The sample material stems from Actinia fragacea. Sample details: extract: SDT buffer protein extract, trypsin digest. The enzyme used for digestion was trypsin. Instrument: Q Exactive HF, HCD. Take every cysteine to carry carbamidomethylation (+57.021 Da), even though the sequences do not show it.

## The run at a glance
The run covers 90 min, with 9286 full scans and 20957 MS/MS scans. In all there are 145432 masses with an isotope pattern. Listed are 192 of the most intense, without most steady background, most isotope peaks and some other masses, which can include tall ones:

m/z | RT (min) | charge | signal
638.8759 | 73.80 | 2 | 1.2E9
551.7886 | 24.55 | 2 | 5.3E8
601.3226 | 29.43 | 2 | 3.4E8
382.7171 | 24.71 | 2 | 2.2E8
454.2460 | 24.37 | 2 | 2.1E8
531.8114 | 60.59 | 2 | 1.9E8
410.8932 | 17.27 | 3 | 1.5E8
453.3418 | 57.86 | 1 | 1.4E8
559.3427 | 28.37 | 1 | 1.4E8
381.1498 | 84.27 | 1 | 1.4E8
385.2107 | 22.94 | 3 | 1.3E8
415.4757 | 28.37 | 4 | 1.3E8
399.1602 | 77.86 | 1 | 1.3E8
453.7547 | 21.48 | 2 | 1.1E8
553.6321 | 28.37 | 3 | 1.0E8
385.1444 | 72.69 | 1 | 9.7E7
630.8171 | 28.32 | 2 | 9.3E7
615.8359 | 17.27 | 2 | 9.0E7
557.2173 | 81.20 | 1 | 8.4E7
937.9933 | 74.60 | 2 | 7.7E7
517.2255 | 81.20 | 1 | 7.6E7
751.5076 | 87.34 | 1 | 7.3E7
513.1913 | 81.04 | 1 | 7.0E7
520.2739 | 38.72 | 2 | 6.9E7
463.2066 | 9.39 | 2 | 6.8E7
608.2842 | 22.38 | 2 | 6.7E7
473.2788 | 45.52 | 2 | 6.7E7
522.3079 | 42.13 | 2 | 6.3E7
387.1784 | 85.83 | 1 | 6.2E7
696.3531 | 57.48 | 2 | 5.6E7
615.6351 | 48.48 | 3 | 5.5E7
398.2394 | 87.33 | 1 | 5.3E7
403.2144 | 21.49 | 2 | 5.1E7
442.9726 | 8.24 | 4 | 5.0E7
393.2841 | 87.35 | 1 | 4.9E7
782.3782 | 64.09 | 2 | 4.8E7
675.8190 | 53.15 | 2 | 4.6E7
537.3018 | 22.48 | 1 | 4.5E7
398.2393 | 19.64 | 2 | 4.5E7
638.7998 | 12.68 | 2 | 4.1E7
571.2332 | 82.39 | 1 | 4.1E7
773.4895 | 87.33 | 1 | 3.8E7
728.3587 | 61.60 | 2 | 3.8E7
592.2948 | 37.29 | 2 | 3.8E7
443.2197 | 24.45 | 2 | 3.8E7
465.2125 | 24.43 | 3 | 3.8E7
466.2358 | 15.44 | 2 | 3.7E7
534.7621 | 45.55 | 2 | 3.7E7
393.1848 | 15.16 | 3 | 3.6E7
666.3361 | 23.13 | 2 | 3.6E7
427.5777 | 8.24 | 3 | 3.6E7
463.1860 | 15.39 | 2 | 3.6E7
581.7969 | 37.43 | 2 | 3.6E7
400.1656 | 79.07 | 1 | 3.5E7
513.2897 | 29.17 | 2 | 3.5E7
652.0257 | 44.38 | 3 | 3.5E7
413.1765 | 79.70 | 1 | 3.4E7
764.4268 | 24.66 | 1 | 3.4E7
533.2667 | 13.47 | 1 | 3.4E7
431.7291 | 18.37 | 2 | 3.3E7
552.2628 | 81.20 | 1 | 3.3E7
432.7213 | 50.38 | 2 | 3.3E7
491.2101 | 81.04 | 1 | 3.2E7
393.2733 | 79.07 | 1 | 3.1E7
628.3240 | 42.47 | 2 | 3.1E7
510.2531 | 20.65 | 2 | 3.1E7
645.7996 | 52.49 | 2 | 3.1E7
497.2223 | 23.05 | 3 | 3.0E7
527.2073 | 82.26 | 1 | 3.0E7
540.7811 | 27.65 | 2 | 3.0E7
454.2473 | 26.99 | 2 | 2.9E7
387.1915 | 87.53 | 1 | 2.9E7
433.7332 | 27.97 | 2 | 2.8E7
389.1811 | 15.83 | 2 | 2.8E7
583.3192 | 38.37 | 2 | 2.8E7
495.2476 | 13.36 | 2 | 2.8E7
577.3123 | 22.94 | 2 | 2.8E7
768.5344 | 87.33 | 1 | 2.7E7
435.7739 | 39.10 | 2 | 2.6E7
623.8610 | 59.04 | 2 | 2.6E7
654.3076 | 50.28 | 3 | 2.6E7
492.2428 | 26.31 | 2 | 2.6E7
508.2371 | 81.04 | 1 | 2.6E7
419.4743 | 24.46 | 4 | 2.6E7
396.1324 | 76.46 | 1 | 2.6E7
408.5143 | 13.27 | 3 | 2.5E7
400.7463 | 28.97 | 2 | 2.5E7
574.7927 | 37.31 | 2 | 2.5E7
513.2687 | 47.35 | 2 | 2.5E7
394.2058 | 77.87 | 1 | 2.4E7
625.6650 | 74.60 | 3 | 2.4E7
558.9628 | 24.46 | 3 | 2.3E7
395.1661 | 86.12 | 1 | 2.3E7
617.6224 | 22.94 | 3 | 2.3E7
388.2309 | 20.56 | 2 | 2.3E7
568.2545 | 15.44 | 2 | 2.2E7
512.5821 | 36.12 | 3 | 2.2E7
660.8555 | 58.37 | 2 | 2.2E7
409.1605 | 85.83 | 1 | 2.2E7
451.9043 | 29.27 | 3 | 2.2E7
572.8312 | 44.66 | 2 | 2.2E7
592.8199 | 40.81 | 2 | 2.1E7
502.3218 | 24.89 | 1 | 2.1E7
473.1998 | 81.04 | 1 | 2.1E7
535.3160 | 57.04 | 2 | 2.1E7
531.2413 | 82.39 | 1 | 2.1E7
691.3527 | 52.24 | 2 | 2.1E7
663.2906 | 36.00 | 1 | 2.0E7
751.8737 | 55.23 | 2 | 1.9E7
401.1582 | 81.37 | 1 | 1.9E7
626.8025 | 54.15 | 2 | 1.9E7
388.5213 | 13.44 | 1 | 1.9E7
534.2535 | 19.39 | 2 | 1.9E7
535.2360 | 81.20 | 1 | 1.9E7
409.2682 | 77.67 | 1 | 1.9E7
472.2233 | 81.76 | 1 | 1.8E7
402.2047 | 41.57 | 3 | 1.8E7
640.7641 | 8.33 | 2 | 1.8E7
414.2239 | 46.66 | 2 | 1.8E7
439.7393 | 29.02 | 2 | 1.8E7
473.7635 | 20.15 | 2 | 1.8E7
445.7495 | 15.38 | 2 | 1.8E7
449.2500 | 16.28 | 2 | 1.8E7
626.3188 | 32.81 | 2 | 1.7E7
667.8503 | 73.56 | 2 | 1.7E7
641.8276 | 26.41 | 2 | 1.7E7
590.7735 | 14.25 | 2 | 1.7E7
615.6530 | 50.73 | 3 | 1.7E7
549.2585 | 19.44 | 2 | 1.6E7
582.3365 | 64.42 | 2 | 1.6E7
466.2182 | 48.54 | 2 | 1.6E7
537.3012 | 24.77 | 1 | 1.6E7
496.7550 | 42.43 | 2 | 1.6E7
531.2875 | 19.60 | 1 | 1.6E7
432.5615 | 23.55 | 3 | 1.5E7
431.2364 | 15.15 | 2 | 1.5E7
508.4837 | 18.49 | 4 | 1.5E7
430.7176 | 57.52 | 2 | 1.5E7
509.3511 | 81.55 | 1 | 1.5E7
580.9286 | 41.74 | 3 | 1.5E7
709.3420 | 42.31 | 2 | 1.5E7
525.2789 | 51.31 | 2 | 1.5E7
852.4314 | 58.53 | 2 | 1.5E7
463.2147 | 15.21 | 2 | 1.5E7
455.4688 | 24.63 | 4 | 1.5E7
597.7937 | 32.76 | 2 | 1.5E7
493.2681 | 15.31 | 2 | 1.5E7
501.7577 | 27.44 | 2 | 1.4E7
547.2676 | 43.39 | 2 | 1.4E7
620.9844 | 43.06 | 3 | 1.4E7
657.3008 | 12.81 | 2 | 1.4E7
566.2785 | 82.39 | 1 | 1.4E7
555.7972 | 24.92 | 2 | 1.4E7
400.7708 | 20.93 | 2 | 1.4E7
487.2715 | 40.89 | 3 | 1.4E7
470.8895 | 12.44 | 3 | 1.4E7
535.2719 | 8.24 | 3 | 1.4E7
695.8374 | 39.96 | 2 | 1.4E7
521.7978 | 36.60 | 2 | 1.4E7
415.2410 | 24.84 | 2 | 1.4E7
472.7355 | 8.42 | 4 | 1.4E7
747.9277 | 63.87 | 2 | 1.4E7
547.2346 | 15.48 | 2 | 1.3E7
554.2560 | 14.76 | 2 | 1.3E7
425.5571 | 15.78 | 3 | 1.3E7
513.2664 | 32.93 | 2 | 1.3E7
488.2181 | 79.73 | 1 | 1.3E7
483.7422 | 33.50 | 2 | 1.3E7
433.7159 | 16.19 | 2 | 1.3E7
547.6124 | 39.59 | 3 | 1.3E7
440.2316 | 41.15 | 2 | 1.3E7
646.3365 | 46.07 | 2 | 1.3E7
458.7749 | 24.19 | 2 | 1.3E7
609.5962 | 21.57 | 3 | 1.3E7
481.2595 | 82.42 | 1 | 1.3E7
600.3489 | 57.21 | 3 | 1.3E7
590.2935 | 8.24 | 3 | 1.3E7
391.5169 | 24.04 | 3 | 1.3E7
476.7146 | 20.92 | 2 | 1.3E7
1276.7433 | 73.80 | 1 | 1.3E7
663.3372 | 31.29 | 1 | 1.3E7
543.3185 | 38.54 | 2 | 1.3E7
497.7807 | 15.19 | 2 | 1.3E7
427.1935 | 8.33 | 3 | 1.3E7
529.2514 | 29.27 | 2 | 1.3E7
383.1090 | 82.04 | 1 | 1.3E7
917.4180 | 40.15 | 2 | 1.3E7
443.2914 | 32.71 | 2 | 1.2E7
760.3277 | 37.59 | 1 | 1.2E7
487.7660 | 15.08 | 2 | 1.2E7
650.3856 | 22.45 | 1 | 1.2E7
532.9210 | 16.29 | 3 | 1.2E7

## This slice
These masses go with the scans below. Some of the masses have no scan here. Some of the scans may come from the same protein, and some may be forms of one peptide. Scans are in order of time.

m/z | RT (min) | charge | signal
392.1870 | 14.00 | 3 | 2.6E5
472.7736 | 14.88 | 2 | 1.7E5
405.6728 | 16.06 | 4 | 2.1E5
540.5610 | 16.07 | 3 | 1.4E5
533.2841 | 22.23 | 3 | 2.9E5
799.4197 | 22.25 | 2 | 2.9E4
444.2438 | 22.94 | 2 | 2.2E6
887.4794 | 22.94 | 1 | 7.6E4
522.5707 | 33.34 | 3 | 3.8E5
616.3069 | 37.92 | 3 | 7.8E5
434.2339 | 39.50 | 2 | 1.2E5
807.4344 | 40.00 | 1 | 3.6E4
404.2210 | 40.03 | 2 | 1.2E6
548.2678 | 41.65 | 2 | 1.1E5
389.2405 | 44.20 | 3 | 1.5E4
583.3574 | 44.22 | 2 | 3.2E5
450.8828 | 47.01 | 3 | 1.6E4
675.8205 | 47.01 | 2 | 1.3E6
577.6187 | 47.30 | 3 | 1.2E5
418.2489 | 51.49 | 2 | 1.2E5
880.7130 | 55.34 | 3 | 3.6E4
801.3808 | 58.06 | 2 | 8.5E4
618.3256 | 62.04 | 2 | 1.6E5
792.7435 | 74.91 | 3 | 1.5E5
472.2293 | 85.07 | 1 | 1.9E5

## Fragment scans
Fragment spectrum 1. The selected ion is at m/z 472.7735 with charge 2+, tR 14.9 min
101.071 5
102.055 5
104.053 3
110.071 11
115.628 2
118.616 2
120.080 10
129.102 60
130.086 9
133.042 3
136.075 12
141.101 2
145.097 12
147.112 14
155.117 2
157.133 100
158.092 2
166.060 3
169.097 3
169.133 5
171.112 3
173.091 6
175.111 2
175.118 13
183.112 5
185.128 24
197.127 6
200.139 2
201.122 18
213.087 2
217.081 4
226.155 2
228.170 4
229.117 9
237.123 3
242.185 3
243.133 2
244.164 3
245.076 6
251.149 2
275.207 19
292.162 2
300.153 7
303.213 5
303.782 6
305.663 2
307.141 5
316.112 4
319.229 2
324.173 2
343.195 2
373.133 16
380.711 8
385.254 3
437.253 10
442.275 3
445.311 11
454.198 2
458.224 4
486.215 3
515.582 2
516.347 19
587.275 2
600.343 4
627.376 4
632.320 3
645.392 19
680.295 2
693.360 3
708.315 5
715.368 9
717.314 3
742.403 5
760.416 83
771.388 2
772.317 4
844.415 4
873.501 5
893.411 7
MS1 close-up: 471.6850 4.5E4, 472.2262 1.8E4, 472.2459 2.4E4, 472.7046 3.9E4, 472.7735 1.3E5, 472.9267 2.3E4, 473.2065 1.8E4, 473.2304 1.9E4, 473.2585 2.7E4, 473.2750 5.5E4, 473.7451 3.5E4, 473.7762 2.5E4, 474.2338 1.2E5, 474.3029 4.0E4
Possible identities: {"ALDEAGIKK": "99%"}
From: Betaine--homocysteine S-methyltransferase 1-like isoform X1 (LOC116297504, A0A6P8I1E8, Actinia tenebrosa)
Fragment assignments:
147.112 → y1
275.207 → y2
445.311 → y4
516.347 → y5
645.392 → y6
760.416 → y7
380.711 → y7^2+
873.501 → y8
437.253 → y8^2+
185.128 → b2
300.153 → b3
129.102 → y1-H2O
130.086 → y1-NH3
627.376 → y6-H2O
742.403 → y7-H2O
157.133 → a2
171.112 → internal-GI
201.122 → internal-LD-CO
217.081 → internal-DE-CO
229.117 → internal-LD
242.185 → internal-IK
245.076 → internal-DE
316.112 → internal-DEA
373.133 → internal-DEAG
102.055 → immonium E

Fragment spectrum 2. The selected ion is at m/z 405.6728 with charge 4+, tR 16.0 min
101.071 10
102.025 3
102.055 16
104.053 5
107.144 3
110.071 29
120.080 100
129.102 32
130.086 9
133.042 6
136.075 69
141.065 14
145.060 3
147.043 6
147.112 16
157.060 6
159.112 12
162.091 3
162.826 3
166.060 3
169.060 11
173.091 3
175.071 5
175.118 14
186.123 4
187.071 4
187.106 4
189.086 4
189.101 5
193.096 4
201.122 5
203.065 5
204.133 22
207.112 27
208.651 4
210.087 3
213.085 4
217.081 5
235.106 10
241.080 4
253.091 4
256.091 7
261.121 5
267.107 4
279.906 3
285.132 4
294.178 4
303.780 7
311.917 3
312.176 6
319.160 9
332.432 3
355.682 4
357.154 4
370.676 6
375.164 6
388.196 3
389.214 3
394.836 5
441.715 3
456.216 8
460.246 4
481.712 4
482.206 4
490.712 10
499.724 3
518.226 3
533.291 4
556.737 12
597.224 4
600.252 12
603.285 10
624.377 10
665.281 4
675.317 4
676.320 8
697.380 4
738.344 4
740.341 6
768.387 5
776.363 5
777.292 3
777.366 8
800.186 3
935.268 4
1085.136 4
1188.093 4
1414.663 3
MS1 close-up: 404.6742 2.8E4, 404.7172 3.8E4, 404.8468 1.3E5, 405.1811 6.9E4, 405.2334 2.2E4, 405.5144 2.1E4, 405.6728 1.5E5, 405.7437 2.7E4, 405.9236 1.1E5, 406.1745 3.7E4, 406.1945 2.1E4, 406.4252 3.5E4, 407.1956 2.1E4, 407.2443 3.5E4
Possible identities: {"EGSFSDQEHFHDGK": "99%"}
From: Reticulocalbin-3 (LOC116295890, A0A6P8HTJ0, Actinia tenebrosa)
Fragment assignments:
147.112 → y1
204.133 → y2
319.160 → y3
456.216 → y4
603.285 → y5
740.341 → y6
370.676 → y6^2+
556.737 → y9^2+
600.252 → y10^2+
187.071 → b2
129.102 → y1-H2O
130.086 → y1-NH3
186.123 → y2-H2O
187.106 → y2-NH3
490.712 → y8-NH3^2+
665.281 → y11-NH3^2+
169.060 → b2-H2O
256.091 → b3-H2O
102.055 → a1
101.071 → immonium Q
110.071 → immonium H
120.080 → immonium F

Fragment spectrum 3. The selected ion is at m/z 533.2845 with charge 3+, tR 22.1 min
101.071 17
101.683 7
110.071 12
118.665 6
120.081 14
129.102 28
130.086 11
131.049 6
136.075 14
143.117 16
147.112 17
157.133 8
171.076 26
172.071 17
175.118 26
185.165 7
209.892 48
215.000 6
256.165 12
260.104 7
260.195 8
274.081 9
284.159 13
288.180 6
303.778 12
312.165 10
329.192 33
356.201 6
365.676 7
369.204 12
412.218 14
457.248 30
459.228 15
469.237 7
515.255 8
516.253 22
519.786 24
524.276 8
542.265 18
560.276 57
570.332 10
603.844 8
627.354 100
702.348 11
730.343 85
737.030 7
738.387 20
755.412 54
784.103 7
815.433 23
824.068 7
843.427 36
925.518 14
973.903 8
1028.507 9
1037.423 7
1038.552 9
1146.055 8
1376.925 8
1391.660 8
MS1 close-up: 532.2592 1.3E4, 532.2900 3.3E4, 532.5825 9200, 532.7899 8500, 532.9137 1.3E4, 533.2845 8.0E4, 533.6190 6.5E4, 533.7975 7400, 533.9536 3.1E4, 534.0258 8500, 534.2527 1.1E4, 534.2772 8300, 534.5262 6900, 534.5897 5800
Possible identities: {"RGSTGTP[+15.9949]GLQGLQGPR": "90%"}
From: Collagen alpha-1(I) chain-like (LOC116294868, A0A6P8I0K1, Actinia tenebrosa)
Fragment assignments:
175.118 → y1
329.192 → y3
457.248 → y4
570.332 → y5
627.354 → y6
755.412 → y7
925.518 → y9
519.786 → y10^2+
459.228 → b5
560.276 → b6
730.343 → b8
365.676 → b8^2+
843.427 → b9
1028.507 → b11
312.165 → y3-NH3
738.387 → y7-NH3
542.265 → b6-H2O
702.348 → a8
815.433 → a9
171.076 → internal-P[+15.9949]G
284.159 → internal-P[+15.9949]GL
412.218 → internal-P[+15.9949]GLQ
469.237 → internal-P[+15.9949]GLQG
101.071 → immonium Q

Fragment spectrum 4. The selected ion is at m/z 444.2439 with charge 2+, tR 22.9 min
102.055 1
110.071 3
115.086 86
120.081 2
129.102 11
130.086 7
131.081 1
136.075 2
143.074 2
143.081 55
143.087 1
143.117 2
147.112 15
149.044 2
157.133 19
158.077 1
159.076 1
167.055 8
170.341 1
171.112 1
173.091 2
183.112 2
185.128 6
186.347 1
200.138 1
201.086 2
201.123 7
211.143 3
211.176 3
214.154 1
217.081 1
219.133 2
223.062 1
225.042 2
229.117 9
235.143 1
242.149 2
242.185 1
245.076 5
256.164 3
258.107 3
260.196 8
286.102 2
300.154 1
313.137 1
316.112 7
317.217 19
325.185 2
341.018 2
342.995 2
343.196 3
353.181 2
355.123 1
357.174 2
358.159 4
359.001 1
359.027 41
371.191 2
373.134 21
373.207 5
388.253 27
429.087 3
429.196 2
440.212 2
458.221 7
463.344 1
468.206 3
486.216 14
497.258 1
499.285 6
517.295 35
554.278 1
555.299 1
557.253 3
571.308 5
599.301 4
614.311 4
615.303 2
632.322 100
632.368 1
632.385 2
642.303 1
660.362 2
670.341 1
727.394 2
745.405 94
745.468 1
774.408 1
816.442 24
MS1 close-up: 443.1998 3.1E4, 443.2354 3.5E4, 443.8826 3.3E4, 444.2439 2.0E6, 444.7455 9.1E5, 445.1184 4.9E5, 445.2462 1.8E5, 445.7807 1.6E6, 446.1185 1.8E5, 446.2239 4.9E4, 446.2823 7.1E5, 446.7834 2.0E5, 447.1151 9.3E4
Possible identities: {"AALDEAGIK": "99%"}
From: Betaine--homocysteine S-methyltransferase 1-like isoform X1 (LOC116297504, A0A6P8I1E8, Actinia tenebrosa)
Fragment assignments:
147.112 → y1
260.196 → y2
317.217 → y3
388.253 → y4
517.295 → y5
632.322 → y6
745.405 → y7
373.207 → y7^2+
816.442 → y8
143.081 → b2
256.164 → b3
371.191 → b4
129.102 → y1-H2O
130.086 → y1-NH3
242.185 → y2-H2O
499.285 → y5-H2O
614.311 → y6-H2O
727.394 → y7-H2O
353.181 → b4-H2O
115.086 → a2
343.196 → a4
143.117 → internal-GI-CO
157.133 → internal-AL-CO
171.112 → internal-GI
173.091 → internal-EA-CO
185.128 → internal-AL
201.086 → internal-EA
201.123 → internal-LD-CO
217.081 → internal-DE-CO
229.117 → internal-LD
242.149 → internal-AGI
245.076 → internal-DE
258.107 → internal-EAG
300.154 → internal-ALD
316.112 → internal-DEA
358.159 → internal-LDE
373.134 → internal-DEAG
429.196 → internal-ALDE
102.055 → immonium E

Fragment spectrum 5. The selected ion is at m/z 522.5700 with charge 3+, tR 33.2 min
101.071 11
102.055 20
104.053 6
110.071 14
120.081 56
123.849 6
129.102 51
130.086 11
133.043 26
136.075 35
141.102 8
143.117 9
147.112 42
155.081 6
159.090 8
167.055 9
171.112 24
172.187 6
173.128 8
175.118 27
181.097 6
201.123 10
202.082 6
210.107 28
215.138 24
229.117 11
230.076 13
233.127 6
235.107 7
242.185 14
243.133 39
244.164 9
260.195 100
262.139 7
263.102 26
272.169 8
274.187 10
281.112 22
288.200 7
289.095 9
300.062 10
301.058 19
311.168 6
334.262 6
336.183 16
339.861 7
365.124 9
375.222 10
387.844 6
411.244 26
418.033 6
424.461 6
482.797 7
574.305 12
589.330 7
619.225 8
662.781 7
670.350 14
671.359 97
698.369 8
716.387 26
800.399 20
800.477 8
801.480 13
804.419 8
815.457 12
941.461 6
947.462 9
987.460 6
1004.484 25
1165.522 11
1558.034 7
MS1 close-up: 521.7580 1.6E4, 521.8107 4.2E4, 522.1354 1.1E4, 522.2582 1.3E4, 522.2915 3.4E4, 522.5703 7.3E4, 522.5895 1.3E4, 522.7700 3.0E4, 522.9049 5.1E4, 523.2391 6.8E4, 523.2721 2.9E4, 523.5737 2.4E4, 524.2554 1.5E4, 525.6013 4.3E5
Possible identities: {"IGACCGFEPYHVR": "99%"}
From: Betaine--homocysteine S-methyltransferase 1-like isoform X1 (LOC116297504, A0A6P8I1E8, Actinia tenebrosa)
Fragment assignments:
175.118 → y1
274.187 → y2
411.244 → y3
574.305 → y4
671.359 → y5
336.183 → y5^2+
800.399 → y6
947.462 → y7
1004.484 → y8
662.781 → y10^2+
171.112 → b2
619.225 → b6
987.460 → y8-NH3
143.117 → a2
289.095 → internal-GAC
365.124 → internal-CGF
102.055 → immonium E
110.071 → immonium H
120.081 → immonium F
133.043 → immonium C(cam)
136.075 → immonium Y

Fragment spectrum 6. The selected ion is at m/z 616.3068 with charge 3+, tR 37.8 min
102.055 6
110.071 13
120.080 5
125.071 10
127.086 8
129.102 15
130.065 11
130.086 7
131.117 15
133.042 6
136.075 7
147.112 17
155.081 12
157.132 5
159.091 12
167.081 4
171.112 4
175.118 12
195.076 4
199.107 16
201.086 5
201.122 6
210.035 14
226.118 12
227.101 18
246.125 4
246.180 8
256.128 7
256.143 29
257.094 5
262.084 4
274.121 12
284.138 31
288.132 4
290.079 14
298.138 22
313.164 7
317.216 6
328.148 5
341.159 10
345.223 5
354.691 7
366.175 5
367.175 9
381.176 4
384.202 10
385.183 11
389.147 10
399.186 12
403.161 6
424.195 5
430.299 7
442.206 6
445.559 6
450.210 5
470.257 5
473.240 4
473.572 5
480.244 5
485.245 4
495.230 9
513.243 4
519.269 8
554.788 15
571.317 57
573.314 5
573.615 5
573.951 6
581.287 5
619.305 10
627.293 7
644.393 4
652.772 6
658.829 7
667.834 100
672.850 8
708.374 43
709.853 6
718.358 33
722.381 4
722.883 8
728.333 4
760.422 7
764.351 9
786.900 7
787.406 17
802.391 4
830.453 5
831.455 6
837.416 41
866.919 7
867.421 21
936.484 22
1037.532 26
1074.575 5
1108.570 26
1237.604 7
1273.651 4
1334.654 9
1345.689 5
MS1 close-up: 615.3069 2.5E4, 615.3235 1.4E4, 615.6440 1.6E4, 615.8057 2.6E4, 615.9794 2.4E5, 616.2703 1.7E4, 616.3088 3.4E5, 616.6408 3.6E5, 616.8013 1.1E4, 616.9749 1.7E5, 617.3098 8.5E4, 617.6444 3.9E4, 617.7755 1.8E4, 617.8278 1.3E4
Possible identities: {"AGPWTPEATVEHPEAVR": "99%"}
From: a variant or close relative of Betaine--homocysteine S-methyltransferase 1-like isoform X1 (LOC116297504, A0A6P8I1E8, Actinia tenebrosa)
Fragment assignments:
175.118 → y1
345.223 → y3
571.317 → y5
708.374 → y6
354.691 → y6^2+
837.416 → y7
936.484 → y8
1037.532 → y9
519.269 → y9^2+
1108.570 → y10
554.788 → y10^2+
1237.604 → y11
619.305 → y11^2+
1334.654 → y12
667.834 → y12^2+
718.358 → y13^2+
573.615 → y15^3+
226.118 → b3
513.243 → b5
658.829 → y12-H2O^2+
802.391 → y14-H2O^2+
495.230 → b5-H2O
485.245 → a5
127.086 → internal-GP-CO
155.081 → internal-GP
171.112 → internal-AV
199.107 → internal-TP
201.086 → internal-EA
201.122 → internal-TV
227.101 → internal-PE
256.143 → internal-PW-CO
284.138 → internal-PW
288.132 → internal-WT
298.138 → internal-PEA
328.148 → internal-TPE
341.159 → internal-GPW
366.175 → internal-VEH
367.175 → internal-PWT-H2O
385.183 → internal-PWT
399.186 → internal-TPEA
442.206 → internal-GPWT
627.293 → internal-PEATVE
102.055 → immonium E
110.071 → immonium H
159.091 → immonium W
573.951 → y15^3+ isotope

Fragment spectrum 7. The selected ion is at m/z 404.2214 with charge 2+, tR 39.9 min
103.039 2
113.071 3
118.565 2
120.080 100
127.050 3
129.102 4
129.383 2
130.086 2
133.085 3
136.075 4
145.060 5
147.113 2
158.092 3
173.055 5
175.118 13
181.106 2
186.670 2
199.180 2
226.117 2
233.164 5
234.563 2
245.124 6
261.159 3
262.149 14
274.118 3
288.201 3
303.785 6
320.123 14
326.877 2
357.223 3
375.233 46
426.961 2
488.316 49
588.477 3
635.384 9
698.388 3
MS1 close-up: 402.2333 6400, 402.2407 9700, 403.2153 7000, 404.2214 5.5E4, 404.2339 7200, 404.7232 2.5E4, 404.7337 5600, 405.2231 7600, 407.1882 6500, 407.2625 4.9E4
Possible identities: {"GDFISLR": "85%"}
From: RNA helicase (LOC116298618, A0A6P8IBR7, Actinia tenebrosa)
Fragment assignments:
175.118 → y1
288.201 → y2
375.233 → y3
488.316 → y4
635.384 → y5
173.055 → b2
320.123 → b3
158.092 → y1-NH3
357.223 → y3-H2O
145.060 → a2
233.164 → internal-FI-CO
261.159 → internal-FI
120.080 → immonium F

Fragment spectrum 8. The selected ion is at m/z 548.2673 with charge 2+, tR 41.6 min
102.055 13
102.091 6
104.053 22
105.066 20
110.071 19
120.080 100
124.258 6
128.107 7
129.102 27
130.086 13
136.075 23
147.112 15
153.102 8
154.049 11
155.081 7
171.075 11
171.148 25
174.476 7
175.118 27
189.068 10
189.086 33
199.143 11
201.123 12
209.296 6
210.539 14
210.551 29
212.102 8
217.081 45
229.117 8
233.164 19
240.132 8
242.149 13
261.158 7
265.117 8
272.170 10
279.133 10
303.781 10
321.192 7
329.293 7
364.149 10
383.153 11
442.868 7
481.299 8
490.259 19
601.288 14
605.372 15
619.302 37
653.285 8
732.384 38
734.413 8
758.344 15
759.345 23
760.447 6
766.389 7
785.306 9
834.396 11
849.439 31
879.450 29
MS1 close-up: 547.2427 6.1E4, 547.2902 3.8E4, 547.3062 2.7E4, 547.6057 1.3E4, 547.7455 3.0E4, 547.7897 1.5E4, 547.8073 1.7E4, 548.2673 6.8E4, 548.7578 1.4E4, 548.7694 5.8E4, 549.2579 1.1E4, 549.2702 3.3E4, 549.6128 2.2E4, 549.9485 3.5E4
Possible identities: {"ESFNKDLDK": "95%"}
From: Reticulocalbin-3 (LOC116295890, A0A6P8HTJ0, Actinia tenebrosa)
Fragment assignments:
147.112 → y1
732.384 → y6
879.450 → y7
217.081 → b2
364.149 → b3
834.396 → b7
129.102 → y1-H2O
130.086 → y1-NH3
102.055 → a1
189.086 → a2
120.080 → immonium F

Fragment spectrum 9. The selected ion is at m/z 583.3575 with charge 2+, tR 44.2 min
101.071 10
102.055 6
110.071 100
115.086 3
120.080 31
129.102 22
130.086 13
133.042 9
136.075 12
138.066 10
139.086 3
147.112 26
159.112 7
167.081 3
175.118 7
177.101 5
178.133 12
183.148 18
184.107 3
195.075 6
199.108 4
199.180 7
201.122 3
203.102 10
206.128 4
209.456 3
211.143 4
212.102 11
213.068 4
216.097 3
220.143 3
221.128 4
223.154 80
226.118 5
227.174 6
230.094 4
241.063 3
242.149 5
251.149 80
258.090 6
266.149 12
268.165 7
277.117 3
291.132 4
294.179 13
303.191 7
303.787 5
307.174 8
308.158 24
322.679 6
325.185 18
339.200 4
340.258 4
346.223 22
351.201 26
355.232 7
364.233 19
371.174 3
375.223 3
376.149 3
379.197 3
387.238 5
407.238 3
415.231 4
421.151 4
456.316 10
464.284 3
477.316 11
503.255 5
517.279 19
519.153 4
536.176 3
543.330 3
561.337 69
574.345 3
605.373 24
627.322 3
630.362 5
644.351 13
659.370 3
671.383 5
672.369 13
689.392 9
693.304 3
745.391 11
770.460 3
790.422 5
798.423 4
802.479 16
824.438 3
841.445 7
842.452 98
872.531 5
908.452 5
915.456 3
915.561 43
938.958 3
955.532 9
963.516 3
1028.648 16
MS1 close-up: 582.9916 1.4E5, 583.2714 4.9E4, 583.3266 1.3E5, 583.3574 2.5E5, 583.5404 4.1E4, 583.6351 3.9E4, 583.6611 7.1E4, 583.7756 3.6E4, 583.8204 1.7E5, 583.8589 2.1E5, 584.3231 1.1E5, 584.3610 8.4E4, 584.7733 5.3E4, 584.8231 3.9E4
Possible identities: {"HLIIQPIGFK": "99%"}
From: Betaine--homocysteine S-methyltransferase 1-like isoform X1 (LOC116297504, A0A6P8I1E8, Actinia tenebrosa)
Fragment assignments:
147.112 → y1
294.179 → y2
351.201 → y3
464.284 → y4
561.337 → y5
689.392 → y6
802.479 → y7
915.561 → y8
1028.648 → y9
251.149 → b2
364.233 → b3
477.316 → b4
605.373 → b5
303.191 → b5^2+
872.531 → b8
129.102 → y1-H2O
130.086 → y1-NH3
672.369 → y6-NH3
346.223 → b3-H2O
223.154 → a2
574.345 → precursor-H2O^2+
183.148 → internal-PI-CO
199.180 → internal-LI-CO
211.143 → internal-PI
226.118 → internal-QP
227.174 → internal-LI
242.149 → internal-IQ
268.165 → internal-PIG
339.200 → internal-IQP
340.258 → internal-LII
355.232 → internal-IIQ
415.231 → internal-PIGF
101.071 → immonium Q
110.071 → immonium H
120.080 → immonium F
Likely interfering peptide: NPLPTPQMLR, 2+, precursor 583.82. Ions: y1 175.118, b2 212.102, b3 325.185, y5 644.351, y7 842.452, y8 955.532

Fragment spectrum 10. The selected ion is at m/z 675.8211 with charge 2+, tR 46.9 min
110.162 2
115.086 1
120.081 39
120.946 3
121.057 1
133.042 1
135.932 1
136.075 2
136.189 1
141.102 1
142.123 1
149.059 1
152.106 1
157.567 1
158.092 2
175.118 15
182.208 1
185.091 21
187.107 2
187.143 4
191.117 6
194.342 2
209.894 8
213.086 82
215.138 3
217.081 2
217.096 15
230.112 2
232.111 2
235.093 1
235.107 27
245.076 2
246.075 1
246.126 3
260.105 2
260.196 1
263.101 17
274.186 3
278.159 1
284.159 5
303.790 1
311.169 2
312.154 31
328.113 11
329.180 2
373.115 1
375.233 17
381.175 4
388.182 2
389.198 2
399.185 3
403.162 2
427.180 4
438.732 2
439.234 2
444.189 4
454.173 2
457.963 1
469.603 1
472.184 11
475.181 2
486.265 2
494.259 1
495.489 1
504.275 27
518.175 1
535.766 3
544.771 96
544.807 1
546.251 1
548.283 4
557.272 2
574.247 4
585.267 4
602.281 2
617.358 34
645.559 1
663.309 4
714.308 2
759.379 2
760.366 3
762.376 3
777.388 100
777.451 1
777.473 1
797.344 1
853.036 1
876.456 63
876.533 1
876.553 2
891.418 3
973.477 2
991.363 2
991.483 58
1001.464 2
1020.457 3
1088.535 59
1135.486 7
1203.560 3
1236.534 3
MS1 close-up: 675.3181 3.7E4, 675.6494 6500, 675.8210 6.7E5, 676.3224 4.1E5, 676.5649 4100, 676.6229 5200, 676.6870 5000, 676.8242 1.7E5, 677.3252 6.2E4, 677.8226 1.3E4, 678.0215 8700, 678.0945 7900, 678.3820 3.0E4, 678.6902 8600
Possible identities: {"FDPDVCIETVR": "99%"}
From: Betaine--homocysteine S-methyltransferase 1-like isoform X1 (LOC116297504, A0A6P8I1E8, Actinia tenebrosa)
Fragment assignments:
175.118 → y1
274.186 → y2
375.233 → y3
504.275 → y4
617.358 → y5
777.388 → y6
389.198 → y6^2+
876.456 → y7
438.732 → y7^2+
991.483 → y8
1088.535 → y9
544.771 → y9^2+
1203.560 → y10
602.281 → y10^2+
263.101 → b2
475.181 → b4
574.247 → b5
158.092 → y1-NH3
486.265 → y4-H2O
759.379 → y6-H2O
760.366 → y6-NH3
973.477 → y8-H2O
535.766 → y9-H2O^2+
235.107 → a2
546.251 → a5
185.091 → internal-DP-CO
213.086 → internal-DP
232.111 → internal-VC-CO
260.105 → internal-VC
312.154 → internal-PDV
328.113 → internal-DPD
403.162 → internal-CIE
427.180 → internal-DPDV
472.184 → internal-PDVC
585.267 → internal-PDVCI
714.308 → internal-PDVCIE
120.081 → immonium F
133.042 → immonium C(cam)
439.234 → y7^2+ isotope

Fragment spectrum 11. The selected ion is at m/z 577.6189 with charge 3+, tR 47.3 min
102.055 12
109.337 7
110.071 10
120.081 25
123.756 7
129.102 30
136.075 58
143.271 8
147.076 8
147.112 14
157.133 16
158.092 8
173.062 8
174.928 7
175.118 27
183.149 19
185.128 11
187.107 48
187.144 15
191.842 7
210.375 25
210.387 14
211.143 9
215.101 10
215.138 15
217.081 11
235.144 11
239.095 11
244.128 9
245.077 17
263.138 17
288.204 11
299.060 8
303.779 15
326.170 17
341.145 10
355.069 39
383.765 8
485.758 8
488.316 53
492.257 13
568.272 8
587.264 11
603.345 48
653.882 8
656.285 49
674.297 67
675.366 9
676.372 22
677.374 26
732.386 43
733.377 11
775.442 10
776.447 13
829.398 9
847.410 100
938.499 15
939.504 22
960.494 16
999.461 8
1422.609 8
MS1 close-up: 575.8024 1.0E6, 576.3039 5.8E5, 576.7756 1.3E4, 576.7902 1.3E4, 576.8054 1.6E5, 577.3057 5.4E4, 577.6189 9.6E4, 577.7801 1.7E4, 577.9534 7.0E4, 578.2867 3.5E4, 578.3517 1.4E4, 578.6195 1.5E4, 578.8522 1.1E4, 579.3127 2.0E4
Possible identities: {"KDDVESPLDEDSLLR": "99%"}
From: Uncharacterized protein LOC116304415 (LOC116304415, A0A6P8IV47, Actinia tenebrosa)
Fragment assignments:
175.118 → y1
288.204 → y2
488.316 → y4
603.345 → y5
732.386 → y6
847.410 → y7
960.494 → y8
244.128 → b2
587.264 → b5
674.297 → b6
999.461 → b9
158.092 → y1-NH3
829.398 → y7-H2O
341.145 → b3-H2O
656.285 → b6-H2O
326.170 → internal-PLD
102.055 → immonium E

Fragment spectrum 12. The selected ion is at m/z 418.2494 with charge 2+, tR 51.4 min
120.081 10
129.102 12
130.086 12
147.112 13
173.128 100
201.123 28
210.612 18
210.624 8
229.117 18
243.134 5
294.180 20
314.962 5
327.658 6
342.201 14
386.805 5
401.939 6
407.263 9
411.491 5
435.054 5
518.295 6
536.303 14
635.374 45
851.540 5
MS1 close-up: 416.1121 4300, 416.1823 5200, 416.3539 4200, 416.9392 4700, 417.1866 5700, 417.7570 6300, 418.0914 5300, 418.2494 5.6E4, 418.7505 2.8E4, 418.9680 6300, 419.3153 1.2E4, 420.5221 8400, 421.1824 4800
Possible identities: {"SLVELFK": "99%"}
From: EH domain-binding protein 1-like isoform X1 (LOC116292830, A0A6P8HTM4, Actinia tenebrosa)
Fragment assignments:
147.112 → y1
294.180 → y2
407.263 → y3
536.303 → y4
635.374 → y5
201.123 → b2
129.102 → y1-H2O
130.086 → y1-NH3
518.295 → y4-H2O
173.128 → a2
229.117 → internal-VE
243.134 → internal-EL
342.201 → internal-LVE
120.081 → immonium F

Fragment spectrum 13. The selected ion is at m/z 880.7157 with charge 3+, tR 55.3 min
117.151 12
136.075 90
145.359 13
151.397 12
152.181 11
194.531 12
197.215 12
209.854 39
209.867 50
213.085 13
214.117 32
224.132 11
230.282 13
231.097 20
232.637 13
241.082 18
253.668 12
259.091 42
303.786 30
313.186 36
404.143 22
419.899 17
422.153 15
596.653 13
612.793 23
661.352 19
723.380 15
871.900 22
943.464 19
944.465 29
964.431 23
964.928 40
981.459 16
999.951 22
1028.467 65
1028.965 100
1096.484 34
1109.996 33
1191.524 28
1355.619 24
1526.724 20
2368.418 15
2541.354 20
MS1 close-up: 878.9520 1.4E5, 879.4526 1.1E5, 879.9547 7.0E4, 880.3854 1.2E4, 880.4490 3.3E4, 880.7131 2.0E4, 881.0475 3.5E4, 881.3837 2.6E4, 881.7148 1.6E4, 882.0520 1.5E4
Possible identities: {"EEYYGAGESEGIMKDEESLNSFR": "90%"}
From: Reticulocalbin-3 (LOC116295890, A0A6P8HTJ0, Actinia tenebrosa)
Fragment assignments:
723.380 → y6
981.459 → y8
1096.484 → y9
612.793 → y10^2+
1355.619 → y11
964.431 → y17^2+
999.951 → y18^2+
1028.467 → y19^2+
1109.996 → y20^2+
1191.524 → y21^2+
259.091 → b2
422.153 → b3
241.082 → b2-H2O
404.143 → b3-H2O
231.097 → a2
136.075 → immonium Y
964.928 → y17^2+ isotope
1028.965 → y19^2+ isotope

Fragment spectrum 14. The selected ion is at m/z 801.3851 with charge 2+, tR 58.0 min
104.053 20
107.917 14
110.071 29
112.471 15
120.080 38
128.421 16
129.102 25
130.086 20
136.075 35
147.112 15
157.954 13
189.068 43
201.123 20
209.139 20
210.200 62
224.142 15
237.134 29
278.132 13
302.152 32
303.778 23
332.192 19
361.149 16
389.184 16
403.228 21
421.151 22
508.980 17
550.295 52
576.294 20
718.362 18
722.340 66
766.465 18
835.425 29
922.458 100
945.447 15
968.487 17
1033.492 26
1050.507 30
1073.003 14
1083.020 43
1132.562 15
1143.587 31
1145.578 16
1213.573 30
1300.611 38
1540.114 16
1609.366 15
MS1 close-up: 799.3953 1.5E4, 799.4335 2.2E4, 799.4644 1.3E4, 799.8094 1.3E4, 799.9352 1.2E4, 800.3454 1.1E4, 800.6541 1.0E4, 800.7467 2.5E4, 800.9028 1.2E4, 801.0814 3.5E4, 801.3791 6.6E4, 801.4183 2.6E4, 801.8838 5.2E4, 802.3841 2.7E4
Possible identities: {"MGLSYQSLGDFANAK": "99%"}
From: Small glutamine-rich tetratricopeptide repeat-containing protein alpha-like (LOC116307820, A0A6P8J2Y9, Actinia tenebrosa)
Fragment assignments:
147.112 → y1
332.192 → y3
403.228 → y4
550.295 → y5
722.340 → y7
835.425 → y8
922.458 → y9
1050.507 → y10
1213.573 → y11
1300.611 → y12
189.068 → b2
302.152 → b3
389.184 → b4
129.102 → y1-H2O
130.086 → y1-NH3
201.123 → y2-NH3
1033.492 → y10-NH3
104.053 → immonium M
120.080 → immonium F
136.075 → immonium Y

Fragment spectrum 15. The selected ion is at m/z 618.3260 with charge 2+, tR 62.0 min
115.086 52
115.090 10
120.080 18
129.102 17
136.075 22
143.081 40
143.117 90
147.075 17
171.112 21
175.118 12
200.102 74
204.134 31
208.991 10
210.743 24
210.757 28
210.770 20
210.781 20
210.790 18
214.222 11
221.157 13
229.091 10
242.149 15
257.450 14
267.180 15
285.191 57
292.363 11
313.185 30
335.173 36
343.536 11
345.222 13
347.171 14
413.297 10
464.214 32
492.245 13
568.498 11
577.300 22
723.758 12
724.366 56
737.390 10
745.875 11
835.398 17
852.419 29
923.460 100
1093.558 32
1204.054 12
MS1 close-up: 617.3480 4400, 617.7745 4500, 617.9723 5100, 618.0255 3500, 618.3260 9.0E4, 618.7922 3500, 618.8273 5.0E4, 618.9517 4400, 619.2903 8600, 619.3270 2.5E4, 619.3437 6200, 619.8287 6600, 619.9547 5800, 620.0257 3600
Possible identities: {"AAGIAQFLEMGK": "99%"}
From: LOW QUALITY PROTEIN: transforming growth factor-beta-induced protein ig-h3-like (LOC116308386, A0A6P8JA81, Actinia tenebrosa)
Fragment assignments:
204.134 → y2
335.173 → y3
464.214 → y4
577.300 → y5
724.366 → y6
852.419 → y7
923.460 → y8
1093.558 → y10
143.081 → b2
200.102 → b3
313.185 → b4
129.102 → y1-H2O
835.398 → y7-NH3
115.086 → a2
285.191 → a4
143.117 → internal-GI-CO
171.112 → internal-GI
242.149 → internal-AGI
347.171 → internal-AQF
120.080 → immonium F

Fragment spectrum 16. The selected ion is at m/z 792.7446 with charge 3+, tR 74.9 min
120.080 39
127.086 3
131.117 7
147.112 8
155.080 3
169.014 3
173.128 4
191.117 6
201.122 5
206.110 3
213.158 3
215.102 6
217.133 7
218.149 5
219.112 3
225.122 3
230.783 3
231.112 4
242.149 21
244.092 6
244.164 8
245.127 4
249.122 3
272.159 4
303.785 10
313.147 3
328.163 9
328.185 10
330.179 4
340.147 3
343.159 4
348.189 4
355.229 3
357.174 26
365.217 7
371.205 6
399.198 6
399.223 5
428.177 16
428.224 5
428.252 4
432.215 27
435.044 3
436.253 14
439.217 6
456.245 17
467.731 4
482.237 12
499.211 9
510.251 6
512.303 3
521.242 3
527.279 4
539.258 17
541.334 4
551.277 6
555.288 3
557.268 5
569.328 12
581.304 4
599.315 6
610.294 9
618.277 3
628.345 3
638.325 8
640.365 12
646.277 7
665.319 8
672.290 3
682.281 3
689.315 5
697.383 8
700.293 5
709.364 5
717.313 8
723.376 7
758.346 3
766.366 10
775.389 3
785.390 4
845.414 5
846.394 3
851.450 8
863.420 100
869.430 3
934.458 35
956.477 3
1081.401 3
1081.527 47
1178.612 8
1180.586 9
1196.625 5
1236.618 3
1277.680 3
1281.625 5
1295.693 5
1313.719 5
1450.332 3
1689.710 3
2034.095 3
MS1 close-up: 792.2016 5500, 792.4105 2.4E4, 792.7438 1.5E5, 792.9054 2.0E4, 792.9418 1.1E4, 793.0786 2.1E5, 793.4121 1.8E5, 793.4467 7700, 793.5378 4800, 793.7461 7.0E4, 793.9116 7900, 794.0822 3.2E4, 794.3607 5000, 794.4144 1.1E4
Possible identities: {"LQDVLAGPGPFTVFAPTNN[+0.9840]AFAK": "98%"}
From: LOW QUALITY PROTEIN: transforming growth factor-beta-induced protein ig-h3-like (LOC116308386, A0A6P8JA81, Actinia tenebrosa)
Fragment assignments:
147.112 → y1
218.149 → y2
365.217 → y3
436.253 → y4
551.277 → y5
665.319 → y6
766.366 → y7
863.420 → y8
432.215 → y8^2+
934.458 → y9
467.731 → y9^2+
1081.527 → y10
1180.586 → y11
242.149 → b2
357.174 → b3
456.245 → b4
569.328 → b5
640.365 → b6
697.383 → b7
851.450 → b9
1196.625 → b12
1295.693 → b13
201.122 → y2-NH3
348.189 → y3-NH3
845.414 → y8-H2O
846.394 → y8-NH3
225.122 → b2-NH3
340.147 → b3-NH3
439.217 → b4-NH3
1178.612 → b12-H2O
1277.680 → b13-H2O
541.334 → a5
127.086 → internal-GP-CO
155.080 → internal-GP
191.117 → internal-FA-CO
213.158 → internal-VL
215.102 → internal-DV
217.133 → internal-PF-CO
219.112 → internal-FA
231.112 → internal-FT-H2O
244.092 → internal-QD
245.127 → internal-PF
249.122 → internal-FT
313.147 → internal-PTN
328.185 → internal-DVL
343.159 → internal-QDV
399.198 → internal-PGPF
399.223 → internal-DVLA
428.177 → internal-PTNN[+0.9840]
499.211 → internal-PTNN[+0.9840]A
599.315 → internal-PGPFTV
646.277 → internal-PTNN[+0.9840]AF
120.080 → immonium F

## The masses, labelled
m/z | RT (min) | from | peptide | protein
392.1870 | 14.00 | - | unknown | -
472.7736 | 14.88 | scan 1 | ALDEAGIKK | Betaine--homocysteine S-methyltransferase 1-like isoform X1 (A0A6P8I1E8)
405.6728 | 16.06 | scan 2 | EGSFSDQEHFHDGK | Reticulocalbin-3 (A0A6P8HTJ0)
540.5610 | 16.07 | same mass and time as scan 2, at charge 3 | EGSFSDQEHFHDGK | Reticulocalbin-3 (A0A6P8HTJ0)
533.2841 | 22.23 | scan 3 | RGSTGTP[+15.9949]GLQGLQGPR | Collagen alpha-1(I) chain-like (A0A6P8I0K1)
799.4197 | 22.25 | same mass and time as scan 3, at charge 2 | RGSTGTP[+15.9949]GLQGLQGPR | Collagen alpha-1(I) chain-like (A0A6P8I0K1)
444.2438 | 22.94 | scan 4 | AALDEAGIK | Betaine--homocysteine S-methyltransferase 1-like isoform X1 (A0A6P8I1E8)
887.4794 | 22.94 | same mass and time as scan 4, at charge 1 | AALDEAGIK | Betaine--homocysteine S-methyltransferase 1-like isoform X1 (A0A6P8I1E8)
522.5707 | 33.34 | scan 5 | IGACCGFEPYHVR | Betaine--homocysteine S-methyltransferase 1-like isoform X1 (A0A6P8I1E8)
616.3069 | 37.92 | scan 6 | AGPWTPEATVEHPEAVR | a variant or close relative of Betaine--homocysteine S-methyltransferase 1-like isoform X1 (A0A6P8I1E8)
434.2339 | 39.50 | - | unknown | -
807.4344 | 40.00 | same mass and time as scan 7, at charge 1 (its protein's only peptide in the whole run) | GDFISLR | RNA helicase (A0A6P8IBR7) (rests on one peptide)
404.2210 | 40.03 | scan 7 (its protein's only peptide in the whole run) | GDFISLR | RNA helicase (A0A6P8IBR7) (rests on one peptide)
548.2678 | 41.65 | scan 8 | ESFNKDLDK | Reticulocalbin-3 (A0A6P8HTJ0)
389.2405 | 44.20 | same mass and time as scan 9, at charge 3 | HLIIQPIGFK | Betaine--homocysteine S-methyltransferase 1-like isoform X1 (A0A6P8I1E8)
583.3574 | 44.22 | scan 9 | HLIIQPIGFK | Betaine--homocysteine S-methyltransferase 1-like isoform X1 (A0A6P8I1E8)
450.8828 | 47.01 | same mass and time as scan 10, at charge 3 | FDPDVCIETVR | Betaine--homocysteine S-methyltransferase 1-like isoform X1 (A0A6P8I1E8)
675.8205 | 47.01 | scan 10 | FDPDVCIETVR | Betaine--homocysteine S-methyltransferase 1-like isoform X1 (A0A6P8I1E8)
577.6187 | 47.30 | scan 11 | KDDVESPLDEDSLLR | Uncharacterized protein LOC116304415 (A0A6P8IV47)
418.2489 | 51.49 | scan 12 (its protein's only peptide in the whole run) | SLVELFK | EH domain-binding protein 1-like isoform X1 (A0A6P8HTM4) (rests on one peptide)
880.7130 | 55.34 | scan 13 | EEYYGAGESEGIMKDEESLNSFR | Reticulocalbin-3 (A0A6P8HTJ0)
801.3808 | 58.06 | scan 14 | MGLSYQSLGDFANAK | Small glutamine-rich tetratricopeptide repeat-containing protein alpha-like (A0A6P8J2Y9)
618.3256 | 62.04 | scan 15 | AAGIAQFLEMGK | LOW QUALITY PROTEIN: transforming growth factor-beta-induced protein ig-h3-like (A0A6P8JA81)
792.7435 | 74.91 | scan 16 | LQDVLAGPGPFTVFAPTNN[+0.9840]AFAK | LOW QUALITY PROTEIN: transforming growth factor-beta-induced protein ig-h3-like (A0A6P8JA81)
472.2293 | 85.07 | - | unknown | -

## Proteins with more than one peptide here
- Scans 1, 4, 5, 6, 9 and 10: 6 peptides of Betaine--homocysteine S-methyltransferase 1-like isoform X1 (LOC116297504, A0A6P8I1E8, Actinia tenebrosa) or of its close relatives.
- Scans 2, 8 and 13: 3 peptides of Reticulocalbin-3 (LOC116295890, A0A6P8HTJ0, Actinia tenebrosa). These scans cover residues 33-46 and 214-245 of its 318 residues.
- Scans 15 and 16: 2 peptides of LOW QUALITY PROTEIN: transforming growth factor-beta-induced protein ig-h3-like (LOC116308386, A0A6P8JA81, Actinia tenebrosa). These scans cover residues 192-214 and 376-387 of its 588 residues.